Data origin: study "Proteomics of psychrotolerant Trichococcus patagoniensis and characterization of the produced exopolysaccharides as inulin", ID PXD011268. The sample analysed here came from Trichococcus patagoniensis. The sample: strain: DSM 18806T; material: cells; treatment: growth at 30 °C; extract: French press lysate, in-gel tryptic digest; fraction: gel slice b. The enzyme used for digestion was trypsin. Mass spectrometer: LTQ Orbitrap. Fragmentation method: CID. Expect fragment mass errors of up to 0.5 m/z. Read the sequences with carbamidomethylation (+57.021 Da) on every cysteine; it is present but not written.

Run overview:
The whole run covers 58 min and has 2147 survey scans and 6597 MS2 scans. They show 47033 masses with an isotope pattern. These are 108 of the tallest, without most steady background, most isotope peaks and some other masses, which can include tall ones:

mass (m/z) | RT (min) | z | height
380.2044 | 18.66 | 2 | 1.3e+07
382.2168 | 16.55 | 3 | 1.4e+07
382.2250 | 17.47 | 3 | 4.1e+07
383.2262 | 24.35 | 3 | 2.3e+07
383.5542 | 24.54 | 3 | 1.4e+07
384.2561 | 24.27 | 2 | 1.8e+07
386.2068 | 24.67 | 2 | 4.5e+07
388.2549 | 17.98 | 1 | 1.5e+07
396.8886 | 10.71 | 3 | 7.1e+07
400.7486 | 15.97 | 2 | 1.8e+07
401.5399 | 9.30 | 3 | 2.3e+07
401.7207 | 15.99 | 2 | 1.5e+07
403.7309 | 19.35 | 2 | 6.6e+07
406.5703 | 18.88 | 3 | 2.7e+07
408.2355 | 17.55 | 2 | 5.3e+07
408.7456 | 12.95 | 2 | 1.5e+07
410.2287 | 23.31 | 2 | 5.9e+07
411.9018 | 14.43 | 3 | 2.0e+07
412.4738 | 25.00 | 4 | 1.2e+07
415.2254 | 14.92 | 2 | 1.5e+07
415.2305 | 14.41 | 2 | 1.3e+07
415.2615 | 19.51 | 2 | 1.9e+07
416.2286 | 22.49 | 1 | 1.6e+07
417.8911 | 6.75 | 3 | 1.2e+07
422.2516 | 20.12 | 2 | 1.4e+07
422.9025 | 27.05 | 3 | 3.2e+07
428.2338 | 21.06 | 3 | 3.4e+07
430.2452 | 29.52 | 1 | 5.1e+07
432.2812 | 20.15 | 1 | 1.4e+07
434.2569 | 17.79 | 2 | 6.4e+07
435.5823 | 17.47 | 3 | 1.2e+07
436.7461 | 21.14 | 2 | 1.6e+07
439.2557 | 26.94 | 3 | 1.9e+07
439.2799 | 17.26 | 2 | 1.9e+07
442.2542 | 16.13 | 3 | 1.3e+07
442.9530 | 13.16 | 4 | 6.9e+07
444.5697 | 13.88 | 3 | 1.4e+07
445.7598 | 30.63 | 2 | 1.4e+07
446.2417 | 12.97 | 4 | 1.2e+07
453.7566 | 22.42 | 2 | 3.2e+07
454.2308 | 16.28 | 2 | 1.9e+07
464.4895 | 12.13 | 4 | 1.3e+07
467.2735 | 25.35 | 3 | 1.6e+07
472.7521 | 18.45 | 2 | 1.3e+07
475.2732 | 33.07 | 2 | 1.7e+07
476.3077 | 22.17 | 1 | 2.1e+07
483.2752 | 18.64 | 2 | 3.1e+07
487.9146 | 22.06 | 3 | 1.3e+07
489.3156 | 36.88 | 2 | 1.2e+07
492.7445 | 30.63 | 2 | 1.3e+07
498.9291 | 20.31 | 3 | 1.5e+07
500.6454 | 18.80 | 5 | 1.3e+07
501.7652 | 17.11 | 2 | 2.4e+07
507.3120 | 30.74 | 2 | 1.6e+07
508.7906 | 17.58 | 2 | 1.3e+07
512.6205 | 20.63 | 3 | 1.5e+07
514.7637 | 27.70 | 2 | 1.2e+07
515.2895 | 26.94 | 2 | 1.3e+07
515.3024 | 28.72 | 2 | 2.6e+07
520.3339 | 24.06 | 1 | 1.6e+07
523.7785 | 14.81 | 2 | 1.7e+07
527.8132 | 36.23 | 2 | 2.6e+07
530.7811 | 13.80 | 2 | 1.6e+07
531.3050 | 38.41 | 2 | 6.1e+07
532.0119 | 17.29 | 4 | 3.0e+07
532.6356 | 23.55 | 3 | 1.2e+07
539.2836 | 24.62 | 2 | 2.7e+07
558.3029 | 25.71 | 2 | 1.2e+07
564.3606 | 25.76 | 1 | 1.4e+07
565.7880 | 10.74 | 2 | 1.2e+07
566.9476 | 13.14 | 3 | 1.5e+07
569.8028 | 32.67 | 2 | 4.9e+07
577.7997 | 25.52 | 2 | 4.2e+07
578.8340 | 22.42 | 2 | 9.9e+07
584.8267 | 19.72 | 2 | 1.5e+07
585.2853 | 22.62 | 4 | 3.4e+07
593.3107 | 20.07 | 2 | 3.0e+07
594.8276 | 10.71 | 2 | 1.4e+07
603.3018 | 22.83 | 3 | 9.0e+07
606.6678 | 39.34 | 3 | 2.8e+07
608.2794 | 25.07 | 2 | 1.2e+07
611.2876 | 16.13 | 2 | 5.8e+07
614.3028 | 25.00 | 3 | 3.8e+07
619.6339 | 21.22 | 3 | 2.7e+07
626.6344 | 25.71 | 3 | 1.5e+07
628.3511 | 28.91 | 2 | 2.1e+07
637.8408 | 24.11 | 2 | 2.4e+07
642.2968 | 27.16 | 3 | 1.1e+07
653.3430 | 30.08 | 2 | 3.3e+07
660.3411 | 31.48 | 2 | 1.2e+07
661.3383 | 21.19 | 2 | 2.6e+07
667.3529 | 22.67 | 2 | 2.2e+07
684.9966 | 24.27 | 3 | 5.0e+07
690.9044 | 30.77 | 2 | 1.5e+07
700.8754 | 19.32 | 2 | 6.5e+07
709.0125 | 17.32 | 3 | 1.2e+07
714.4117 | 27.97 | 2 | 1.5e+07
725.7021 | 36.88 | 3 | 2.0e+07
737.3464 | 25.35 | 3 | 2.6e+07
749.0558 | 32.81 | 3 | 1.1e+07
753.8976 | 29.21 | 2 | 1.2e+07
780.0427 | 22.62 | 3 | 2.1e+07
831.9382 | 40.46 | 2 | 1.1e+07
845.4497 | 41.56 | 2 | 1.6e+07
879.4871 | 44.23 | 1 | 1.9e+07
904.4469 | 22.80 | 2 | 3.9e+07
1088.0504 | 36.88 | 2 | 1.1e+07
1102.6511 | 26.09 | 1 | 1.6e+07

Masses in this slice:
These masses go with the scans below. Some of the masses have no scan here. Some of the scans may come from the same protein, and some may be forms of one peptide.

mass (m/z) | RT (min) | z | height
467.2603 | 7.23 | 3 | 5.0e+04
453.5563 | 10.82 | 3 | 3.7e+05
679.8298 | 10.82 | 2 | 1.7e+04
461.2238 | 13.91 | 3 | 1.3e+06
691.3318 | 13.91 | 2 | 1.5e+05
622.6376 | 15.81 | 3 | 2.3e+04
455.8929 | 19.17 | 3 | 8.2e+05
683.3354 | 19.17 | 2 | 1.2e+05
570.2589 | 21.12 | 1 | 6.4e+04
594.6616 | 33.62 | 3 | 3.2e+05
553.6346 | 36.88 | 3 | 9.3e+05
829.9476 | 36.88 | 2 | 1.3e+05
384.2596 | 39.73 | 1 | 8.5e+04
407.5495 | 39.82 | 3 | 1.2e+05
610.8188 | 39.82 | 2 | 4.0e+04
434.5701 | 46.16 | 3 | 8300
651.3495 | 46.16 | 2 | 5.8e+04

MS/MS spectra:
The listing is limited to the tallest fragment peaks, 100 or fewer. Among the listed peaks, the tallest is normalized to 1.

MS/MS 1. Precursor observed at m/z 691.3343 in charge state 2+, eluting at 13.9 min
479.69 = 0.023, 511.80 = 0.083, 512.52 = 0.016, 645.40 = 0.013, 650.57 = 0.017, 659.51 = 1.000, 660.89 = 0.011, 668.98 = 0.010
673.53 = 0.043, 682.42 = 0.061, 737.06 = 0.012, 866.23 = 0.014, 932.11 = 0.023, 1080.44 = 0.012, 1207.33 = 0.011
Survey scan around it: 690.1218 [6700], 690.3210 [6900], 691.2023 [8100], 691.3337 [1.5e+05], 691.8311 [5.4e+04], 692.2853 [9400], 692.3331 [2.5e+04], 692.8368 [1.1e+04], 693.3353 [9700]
Annotated peaks:
mz,ion
511.80,y(8)^2
932.11,b(8)
1207.33,b(10)
682.42,p-18^2
Candidate: MIDRESSLM[Oxidation]QR
Confidence: high
Other possibilities: none found
Source protein: Nucleic acid-binding protein (C8U37_101108, A0A2T5IR17)

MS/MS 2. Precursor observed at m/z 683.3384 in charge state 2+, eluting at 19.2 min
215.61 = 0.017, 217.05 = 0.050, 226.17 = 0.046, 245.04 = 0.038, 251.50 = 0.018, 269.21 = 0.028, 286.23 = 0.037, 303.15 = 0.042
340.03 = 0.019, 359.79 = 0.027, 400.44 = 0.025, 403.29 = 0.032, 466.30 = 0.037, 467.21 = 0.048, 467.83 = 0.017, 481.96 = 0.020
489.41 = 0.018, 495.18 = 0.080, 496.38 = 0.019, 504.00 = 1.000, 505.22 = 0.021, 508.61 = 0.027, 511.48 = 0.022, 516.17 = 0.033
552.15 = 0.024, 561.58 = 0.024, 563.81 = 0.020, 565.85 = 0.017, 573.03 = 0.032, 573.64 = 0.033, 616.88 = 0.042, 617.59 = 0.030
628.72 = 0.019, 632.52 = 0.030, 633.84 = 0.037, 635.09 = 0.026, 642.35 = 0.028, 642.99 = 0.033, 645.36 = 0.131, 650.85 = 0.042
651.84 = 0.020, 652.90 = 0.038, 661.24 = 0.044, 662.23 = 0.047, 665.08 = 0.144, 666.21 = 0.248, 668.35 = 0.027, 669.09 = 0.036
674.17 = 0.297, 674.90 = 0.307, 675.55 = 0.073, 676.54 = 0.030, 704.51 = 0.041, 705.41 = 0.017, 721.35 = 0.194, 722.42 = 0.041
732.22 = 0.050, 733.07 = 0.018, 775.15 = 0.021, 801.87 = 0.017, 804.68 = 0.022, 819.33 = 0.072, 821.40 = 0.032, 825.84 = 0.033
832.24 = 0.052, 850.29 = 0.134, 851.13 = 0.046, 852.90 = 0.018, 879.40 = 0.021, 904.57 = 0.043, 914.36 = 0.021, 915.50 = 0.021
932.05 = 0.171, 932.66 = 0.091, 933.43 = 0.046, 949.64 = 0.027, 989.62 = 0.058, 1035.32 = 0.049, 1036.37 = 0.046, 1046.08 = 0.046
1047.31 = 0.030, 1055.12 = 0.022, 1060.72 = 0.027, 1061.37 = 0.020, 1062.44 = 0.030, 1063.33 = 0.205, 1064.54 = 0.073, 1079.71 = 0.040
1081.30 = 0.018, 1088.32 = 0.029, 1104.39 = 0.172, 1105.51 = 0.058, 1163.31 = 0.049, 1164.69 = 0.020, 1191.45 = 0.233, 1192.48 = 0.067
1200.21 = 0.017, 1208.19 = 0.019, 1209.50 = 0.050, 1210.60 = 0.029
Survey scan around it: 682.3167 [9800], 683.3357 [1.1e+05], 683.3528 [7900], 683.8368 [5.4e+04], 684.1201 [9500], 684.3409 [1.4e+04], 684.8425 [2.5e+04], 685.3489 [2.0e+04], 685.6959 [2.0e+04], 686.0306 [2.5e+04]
Annotated peaks:
mz,ion
303.15,y(2)
721.35,y(6)
850.29,y(7)
504.00,y(8)^2
245.04,b(2)
516.17,b(4)
645.36,b(5)
732.22,b(6)
819.33,b(7)
1063.33,b(9)
1191.45,b(10)
832.24,y(7)-18
1104.39,y(9)-17
914.36,b(8)-18
217.05,a(2)
495.18,y(8)-18^2 or y(8)-17^2
674.17,p-18^2
722.42,y(6)+i
733.07,b(6)+i
851.13,y(7)+i
1105.51,y(9)-17+i
1192.48,b(10)+i
Candidate: MIDRESSLMQR
Confidence: very high
Other possibilities: none found
Source protein: Nucleic acid-binding protein (C8U37_101108, A0A2T5IR17)

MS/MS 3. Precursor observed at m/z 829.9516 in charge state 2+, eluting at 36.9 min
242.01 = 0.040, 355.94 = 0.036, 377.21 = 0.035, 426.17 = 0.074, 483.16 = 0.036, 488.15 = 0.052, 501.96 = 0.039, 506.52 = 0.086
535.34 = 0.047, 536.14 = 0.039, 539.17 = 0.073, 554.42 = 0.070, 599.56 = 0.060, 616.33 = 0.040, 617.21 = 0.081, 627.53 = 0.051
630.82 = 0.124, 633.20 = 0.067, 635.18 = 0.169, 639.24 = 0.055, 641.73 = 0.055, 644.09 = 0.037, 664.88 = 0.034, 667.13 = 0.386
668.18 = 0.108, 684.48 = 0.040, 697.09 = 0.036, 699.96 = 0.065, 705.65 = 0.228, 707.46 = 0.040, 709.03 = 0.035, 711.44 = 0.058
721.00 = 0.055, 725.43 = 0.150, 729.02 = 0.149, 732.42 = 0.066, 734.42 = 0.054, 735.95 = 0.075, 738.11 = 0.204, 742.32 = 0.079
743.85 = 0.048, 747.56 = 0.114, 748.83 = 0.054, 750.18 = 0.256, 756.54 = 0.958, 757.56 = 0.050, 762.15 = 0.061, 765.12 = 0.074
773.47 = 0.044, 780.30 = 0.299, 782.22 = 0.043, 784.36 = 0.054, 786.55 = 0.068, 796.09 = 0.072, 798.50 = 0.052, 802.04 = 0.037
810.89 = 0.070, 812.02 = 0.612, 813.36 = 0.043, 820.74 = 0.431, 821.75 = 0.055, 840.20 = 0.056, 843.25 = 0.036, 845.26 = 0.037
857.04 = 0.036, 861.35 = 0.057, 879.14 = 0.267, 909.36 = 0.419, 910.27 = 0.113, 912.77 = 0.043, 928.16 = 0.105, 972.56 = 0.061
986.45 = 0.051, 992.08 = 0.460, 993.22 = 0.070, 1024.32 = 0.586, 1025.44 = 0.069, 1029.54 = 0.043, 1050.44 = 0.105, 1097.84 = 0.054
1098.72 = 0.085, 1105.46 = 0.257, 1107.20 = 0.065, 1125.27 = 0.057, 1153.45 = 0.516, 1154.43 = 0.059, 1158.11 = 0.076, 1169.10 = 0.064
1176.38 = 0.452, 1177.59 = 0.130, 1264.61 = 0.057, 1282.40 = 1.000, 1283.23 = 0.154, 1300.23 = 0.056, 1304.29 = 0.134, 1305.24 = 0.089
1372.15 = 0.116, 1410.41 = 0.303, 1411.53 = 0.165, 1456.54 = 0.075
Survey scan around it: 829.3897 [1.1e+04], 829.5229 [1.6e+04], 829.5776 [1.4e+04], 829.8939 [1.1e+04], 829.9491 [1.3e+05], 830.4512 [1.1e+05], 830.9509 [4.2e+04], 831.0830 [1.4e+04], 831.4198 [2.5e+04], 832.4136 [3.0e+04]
Annotated peaks:
mz,ion
635.18,y(5)
750.18,y(6)
879.14,y(7)
992.08,y(8)
1105.46,y(9)
1176.38,y(10)
1304.29,y(11)
738.11,y(13)^2
242.01,b(3)
483.16,b(5)
667.13,b(7)
780.30,b(8)
909.36,b(9)
1024.32,b(10)
1153.45,b(11)
1282.40,b(12)
1410.41,b(13)
705.65,b(13)^2
756.54,b(14)^2
617.21,y(5)-18
1456.54,y(13)-18
1264.61,b(12)-18
820.74,p-18^2
668.18,b(7)+i
910.27,b(9)+i
993.22,y(8)+i
1025.44,b(10)+i
1154.43,b(11)+i
1283.23,b(12)+i
1305.24,y(11)+i
1411.53,b(13)+i
Candidate: LAGLKALLEDEEKTE
Confidence: very high
Other possibilities: none found
Source protein: Nucleic acid-binding protein (C8U37_101108, A0A2T5IR17)

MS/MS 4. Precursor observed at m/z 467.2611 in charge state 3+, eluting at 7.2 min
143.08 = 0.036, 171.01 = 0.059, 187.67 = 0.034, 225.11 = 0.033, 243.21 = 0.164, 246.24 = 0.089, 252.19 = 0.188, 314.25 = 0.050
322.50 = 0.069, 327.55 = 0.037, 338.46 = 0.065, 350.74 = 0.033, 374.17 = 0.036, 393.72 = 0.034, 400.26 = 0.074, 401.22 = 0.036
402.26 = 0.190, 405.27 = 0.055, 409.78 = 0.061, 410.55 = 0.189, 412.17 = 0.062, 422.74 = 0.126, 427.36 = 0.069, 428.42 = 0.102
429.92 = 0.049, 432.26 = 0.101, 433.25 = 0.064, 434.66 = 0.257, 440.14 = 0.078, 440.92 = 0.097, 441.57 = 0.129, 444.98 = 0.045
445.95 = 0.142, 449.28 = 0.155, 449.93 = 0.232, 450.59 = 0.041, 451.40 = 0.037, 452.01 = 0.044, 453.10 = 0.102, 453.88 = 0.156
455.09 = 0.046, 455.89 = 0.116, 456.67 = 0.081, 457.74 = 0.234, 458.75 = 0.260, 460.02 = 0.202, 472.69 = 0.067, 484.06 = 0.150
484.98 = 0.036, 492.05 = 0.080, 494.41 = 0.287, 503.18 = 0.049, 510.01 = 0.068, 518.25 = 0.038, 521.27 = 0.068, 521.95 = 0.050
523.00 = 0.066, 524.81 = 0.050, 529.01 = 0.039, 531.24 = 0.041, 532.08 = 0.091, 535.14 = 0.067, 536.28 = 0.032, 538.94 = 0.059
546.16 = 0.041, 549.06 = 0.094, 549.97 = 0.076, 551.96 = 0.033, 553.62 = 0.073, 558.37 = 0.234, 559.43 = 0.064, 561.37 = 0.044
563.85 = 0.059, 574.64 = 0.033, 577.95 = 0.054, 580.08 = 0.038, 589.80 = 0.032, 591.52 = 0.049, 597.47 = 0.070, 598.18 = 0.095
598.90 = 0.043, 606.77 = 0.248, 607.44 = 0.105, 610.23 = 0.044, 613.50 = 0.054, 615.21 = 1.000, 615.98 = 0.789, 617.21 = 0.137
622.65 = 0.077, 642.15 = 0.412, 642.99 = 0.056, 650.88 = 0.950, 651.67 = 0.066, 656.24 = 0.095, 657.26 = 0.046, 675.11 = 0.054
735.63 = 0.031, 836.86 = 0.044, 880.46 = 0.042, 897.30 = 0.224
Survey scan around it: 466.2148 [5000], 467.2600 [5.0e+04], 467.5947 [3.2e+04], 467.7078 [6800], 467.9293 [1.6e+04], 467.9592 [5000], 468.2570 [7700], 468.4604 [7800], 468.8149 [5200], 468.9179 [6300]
Annotated peaks:
mz,ion
246.24,y(2)
374.17,y(3)
252.19,y(4)^2
402.26,y(7)^2
458.75,y(8)^2
494.41,y(9)^2
558.37,y(10)^2
615.21,y(11)^2
650.88,y(12)^2
484.06,b(5)
597.47,b(6)
897.30,b(9)
449.28,b(9)^2
484.98,b(5)+i
Candidate: VANQAIKGDEKAR
Confidence: very high
Other possibilities: none found
Source protein: Putative hemolysin (C8U37_10187, A0A2T5IR00)

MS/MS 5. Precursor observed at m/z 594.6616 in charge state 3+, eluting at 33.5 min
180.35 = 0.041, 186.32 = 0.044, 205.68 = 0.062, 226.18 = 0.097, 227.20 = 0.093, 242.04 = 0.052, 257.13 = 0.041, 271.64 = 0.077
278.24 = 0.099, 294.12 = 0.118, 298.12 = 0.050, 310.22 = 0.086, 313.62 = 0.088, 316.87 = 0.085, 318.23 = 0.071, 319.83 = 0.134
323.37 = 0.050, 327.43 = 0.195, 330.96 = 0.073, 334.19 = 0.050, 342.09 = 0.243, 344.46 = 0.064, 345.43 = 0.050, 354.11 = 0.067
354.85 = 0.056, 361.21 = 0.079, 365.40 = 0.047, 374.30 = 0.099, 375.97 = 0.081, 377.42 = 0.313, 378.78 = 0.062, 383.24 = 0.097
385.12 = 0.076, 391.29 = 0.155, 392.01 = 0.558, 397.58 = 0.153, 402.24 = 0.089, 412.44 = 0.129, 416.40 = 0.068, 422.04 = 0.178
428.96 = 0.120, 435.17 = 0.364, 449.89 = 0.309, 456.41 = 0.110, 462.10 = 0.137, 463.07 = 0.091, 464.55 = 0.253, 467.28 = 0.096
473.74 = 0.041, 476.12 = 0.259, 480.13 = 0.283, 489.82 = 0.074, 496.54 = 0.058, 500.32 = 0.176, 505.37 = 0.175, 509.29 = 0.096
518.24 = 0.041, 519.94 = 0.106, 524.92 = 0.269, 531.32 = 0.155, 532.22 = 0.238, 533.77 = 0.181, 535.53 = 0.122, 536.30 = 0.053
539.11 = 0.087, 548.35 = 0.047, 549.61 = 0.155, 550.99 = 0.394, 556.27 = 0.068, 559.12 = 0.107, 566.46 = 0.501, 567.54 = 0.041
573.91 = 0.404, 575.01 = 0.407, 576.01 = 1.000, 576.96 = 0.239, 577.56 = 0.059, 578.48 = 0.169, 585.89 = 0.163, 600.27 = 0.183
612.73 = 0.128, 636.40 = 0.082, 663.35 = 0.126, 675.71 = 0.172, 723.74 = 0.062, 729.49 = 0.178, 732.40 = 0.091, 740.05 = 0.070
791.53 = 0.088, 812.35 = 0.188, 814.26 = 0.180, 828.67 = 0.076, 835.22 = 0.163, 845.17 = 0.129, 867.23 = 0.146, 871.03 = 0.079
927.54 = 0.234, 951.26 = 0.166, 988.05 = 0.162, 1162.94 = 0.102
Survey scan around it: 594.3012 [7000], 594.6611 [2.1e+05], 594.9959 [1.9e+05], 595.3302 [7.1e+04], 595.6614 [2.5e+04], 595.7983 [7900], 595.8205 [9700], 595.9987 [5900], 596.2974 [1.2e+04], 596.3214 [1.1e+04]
Annotated peaks: none made
Candidate: unknown

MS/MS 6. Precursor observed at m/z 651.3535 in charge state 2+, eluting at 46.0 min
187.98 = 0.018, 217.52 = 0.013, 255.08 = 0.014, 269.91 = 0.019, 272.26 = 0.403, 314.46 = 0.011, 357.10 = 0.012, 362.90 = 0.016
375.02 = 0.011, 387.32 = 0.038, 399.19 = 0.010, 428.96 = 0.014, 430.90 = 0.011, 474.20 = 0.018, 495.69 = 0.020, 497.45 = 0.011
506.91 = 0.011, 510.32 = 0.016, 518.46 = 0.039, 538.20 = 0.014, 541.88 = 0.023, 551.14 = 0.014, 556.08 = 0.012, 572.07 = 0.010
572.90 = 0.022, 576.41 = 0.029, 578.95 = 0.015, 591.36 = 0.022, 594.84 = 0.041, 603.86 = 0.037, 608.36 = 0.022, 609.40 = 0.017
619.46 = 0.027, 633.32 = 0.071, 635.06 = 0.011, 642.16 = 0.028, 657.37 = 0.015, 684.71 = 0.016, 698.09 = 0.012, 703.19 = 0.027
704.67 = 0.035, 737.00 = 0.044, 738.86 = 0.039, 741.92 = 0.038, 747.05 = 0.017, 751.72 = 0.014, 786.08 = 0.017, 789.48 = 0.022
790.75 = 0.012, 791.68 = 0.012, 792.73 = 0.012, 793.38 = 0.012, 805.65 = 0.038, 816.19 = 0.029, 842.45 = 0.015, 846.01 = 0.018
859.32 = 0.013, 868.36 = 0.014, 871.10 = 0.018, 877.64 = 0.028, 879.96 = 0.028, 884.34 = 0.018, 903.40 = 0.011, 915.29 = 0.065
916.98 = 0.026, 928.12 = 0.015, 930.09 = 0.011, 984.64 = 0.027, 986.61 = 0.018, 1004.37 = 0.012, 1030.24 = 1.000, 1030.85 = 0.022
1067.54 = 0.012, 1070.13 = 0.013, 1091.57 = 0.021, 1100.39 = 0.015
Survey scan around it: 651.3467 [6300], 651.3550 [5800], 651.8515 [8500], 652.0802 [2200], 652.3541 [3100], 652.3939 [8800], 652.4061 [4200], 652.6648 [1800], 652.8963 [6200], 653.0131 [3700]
Annotated peaks:
mz,ion
272.26,y(2)
387.32,y(3)
1091.57,y(9)
594.84,y(10)^2
703.19,b(6)
915.29,b(8)
1030.24,b(9)
Candidate: IPDVMFIVDPR
Confidence: very high
Other possibilities: none found
Source protein: Small ribosomal subunit protein uS2 (rpsB, A0A2T5IKB4)

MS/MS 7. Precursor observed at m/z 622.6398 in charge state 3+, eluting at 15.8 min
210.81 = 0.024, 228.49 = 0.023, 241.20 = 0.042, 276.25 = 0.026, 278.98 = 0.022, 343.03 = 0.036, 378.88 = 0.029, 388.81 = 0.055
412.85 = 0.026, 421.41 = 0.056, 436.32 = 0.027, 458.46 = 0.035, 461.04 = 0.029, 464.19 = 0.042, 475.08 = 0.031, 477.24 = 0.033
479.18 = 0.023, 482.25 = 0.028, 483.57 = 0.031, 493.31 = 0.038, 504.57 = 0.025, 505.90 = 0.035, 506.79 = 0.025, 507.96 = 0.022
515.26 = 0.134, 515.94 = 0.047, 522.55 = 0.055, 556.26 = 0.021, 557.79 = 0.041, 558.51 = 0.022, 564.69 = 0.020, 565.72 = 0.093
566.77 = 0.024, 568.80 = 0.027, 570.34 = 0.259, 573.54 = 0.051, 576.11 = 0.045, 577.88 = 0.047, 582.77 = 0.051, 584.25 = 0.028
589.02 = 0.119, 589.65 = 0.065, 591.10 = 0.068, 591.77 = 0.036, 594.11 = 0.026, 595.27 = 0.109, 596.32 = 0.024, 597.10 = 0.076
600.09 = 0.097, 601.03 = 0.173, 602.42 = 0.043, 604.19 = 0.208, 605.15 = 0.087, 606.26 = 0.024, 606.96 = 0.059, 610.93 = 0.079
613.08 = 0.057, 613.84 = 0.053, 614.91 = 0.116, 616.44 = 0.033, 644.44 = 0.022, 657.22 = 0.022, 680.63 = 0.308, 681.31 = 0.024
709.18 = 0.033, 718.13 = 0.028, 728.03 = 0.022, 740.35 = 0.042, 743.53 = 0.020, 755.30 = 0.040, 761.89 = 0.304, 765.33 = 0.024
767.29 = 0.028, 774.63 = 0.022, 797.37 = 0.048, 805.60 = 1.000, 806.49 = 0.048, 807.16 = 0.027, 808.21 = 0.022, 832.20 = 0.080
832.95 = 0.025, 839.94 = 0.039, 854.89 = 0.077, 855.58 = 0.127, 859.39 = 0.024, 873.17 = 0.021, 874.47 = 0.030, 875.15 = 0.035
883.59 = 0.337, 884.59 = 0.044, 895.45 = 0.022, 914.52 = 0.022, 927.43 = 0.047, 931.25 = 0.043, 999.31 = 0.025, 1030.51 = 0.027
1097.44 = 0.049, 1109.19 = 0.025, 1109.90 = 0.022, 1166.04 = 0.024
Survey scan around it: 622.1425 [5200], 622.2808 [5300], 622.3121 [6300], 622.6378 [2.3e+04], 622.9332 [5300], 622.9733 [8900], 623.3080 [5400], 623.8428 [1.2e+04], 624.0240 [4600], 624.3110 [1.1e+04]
Annotated peaks:
mz,ion
600.09,y(5)
614.91,y(10)^2
680.63,y(11)^2
761.89,y(12)^2
805.60,y(13)^2
570.34,y(14)^3
883.59,y(15)^2
Candidate: VGVSYMNENDRPAKER with an M+1 precursor
Confidence: very high
Other possibilities: none found
Source protein: Putative hemolysin (C8U37_10187, A0A2T5IR00)

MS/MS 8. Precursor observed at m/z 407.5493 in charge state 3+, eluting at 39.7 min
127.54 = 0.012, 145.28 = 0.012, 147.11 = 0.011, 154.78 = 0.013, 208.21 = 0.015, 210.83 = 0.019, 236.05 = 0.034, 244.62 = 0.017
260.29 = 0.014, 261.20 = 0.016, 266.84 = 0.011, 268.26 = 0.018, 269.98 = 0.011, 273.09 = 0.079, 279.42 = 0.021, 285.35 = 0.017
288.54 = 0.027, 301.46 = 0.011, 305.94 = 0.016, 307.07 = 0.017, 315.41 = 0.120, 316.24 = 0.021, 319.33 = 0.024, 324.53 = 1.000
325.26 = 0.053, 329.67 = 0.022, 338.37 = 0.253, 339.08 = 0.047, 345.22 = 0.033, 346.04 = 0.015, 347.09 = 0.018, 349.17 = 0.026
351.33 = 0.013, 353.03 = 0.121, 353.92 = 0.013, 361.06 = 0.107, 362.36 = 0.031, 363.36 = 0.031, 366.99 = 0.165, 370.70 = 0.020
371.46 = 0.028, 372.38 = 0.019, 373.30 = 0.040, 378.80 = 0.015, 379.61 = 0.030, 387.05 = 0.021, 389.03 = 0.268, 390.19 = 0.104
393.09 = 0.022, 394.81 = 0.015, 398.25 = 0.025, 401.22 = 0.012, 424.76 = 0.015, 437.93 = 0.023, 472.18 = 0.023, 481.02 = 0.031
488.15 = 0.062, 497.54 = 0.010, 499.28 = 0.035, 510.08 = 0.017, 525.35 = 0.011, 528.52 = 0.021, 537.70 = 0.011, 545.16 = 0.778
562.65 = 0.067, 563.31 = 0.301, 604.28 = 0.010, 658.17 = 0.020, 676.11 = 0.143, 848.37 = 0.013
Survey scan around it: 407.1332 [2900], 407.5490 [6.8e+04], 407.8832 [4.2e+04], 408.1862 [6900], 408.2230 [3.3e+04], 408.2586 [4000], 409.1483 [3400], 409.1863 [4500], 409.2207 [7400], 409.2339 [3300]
Annotated peaks:
mz,ion
373.30,y(3)
488.15,y(4)
545.16,y(5)
353.03,y(9)^3
563.31,b(4)
676.11,b(5)
338.37,b(5)^2
366.99,b(6)^2
481.02,b(8)^2
Candidate: YHDFIGDLIK
Confidence: very high
Other possibilities: none found
Source protein: UDP-N-acetylmuramate--L-alanine ligase (murC, A0A2T5IQU9)

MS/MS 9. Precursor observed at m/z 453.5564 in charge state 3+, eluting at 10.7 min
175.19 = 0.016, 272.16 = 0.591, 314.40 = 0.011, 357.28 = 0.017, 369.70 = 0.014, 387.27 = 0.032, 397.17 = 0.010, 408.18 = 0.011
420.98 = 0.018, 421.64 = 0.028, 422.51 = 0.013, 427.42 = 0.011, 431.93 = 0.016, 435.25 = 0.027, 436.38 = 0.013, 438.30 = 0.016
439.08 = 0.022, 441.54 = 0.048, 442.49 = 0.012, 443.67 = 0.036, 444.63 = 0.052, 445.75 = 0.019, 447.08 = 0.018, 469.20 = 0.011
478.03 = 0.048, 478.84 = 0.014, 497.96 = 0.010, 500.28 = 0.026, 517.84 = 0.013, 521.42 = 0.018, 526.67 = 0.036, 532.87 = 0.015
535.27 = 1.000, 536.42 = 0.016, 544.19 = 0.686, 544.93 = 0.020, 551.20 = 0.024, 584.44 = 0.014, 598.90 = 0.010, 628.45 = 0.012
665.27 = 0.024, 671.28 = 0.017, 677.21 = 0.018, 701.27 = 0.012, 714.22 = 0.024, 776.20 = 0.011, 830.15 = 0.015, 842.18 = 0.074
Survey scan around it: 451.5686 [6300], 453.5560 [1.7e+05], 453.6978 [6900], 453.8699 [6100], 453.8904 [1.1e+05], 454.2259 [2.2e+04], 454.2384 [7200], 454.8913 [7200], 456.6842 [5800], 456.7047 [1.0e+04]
Annotated peaks:
mz,ion
272.16,y(2)
500.28,y(4)
551.20,y(9)^2
544.19,b(9)^2
535.27,b(9)-18^2
Candidate: QEEKTDQIDPR
Confidence: very high
Other possibilities: none found
Source protein: Nucleic acid-binding protein (C8U37_101108, A0A2T5IR17)

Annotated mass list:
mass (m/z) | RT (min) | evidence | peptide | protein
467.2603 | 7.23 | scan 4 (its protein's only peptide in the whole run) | VANQAIKGDEKAR | Putative hemolysin (A0A2T5IR00) (rests on one peptide)
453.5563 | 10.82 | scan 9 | QEEKTDQIDPR | Nucleic acid-binding protein (A0A2T5IR17)
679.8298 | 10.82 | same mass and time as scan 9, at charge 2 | QEEKTDQIDPR | Nucleic acid-binding protein (A0A2T5IR17)
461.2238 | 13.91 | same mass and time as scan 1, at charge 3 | MIDRESSLM[Oxidation]QR | Nucleic acid-binding protein (A0A2T5IR17)
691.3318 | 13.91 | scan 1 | MIDRESSLM[Oxidation]QR | Nucleic acid-binding protein (A0A2T5IR17)
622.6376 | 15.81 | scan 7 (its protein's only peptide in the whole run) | VGVSYMNENDRPAKER with an M+1 precursor | Putative hemolysin (A0A2T5IR00) (rests on one peptide)
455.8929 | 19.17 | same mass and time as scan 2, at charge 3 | MIDRESSLMQR | Nucleic acid-binding protein (A0A2T5IR17)
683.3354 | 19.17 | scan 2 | MIDRESSLMQR | Nucleic acid-binding protein (A0A2T5IR17)
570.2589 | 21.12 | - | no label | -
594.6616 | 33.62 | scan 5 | no label | -
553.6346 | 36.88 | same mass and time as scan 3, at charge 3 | LAGLKALLEDEEKTE | Nucleic acid-binding protein (A0A2T5IR17)
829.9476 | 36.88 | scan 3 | LAGLKALLEDEEKTE | Nucleic acid-binding protein (A0A2T5IR17)
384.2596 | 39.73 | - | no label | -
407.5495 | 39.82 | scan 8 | YHDFIGDLIK | murC
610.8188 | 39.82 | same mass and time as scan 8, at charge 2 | YHDFIGDLIK | murC
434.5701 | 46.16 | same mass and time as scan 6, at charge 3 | IPDVMFIVDPR | rpsB
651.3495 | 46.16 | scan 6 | IPDVMFIVDPR | rpsB

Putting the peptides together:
- Scans 1, 2, 3 and 9: 3 peptides of Nucleic acid-binding protein (C8U37_101108, A0A2T5IR17). These scans cover residues 40-50 and 179-204 of its 204 residues.
- Scans 4 and 7: 2 peptides of Putative hemolysin (C8U37_10187, A0A2T5IR00). These scans cover residues 42-54 and 429-444 of its 465 residues.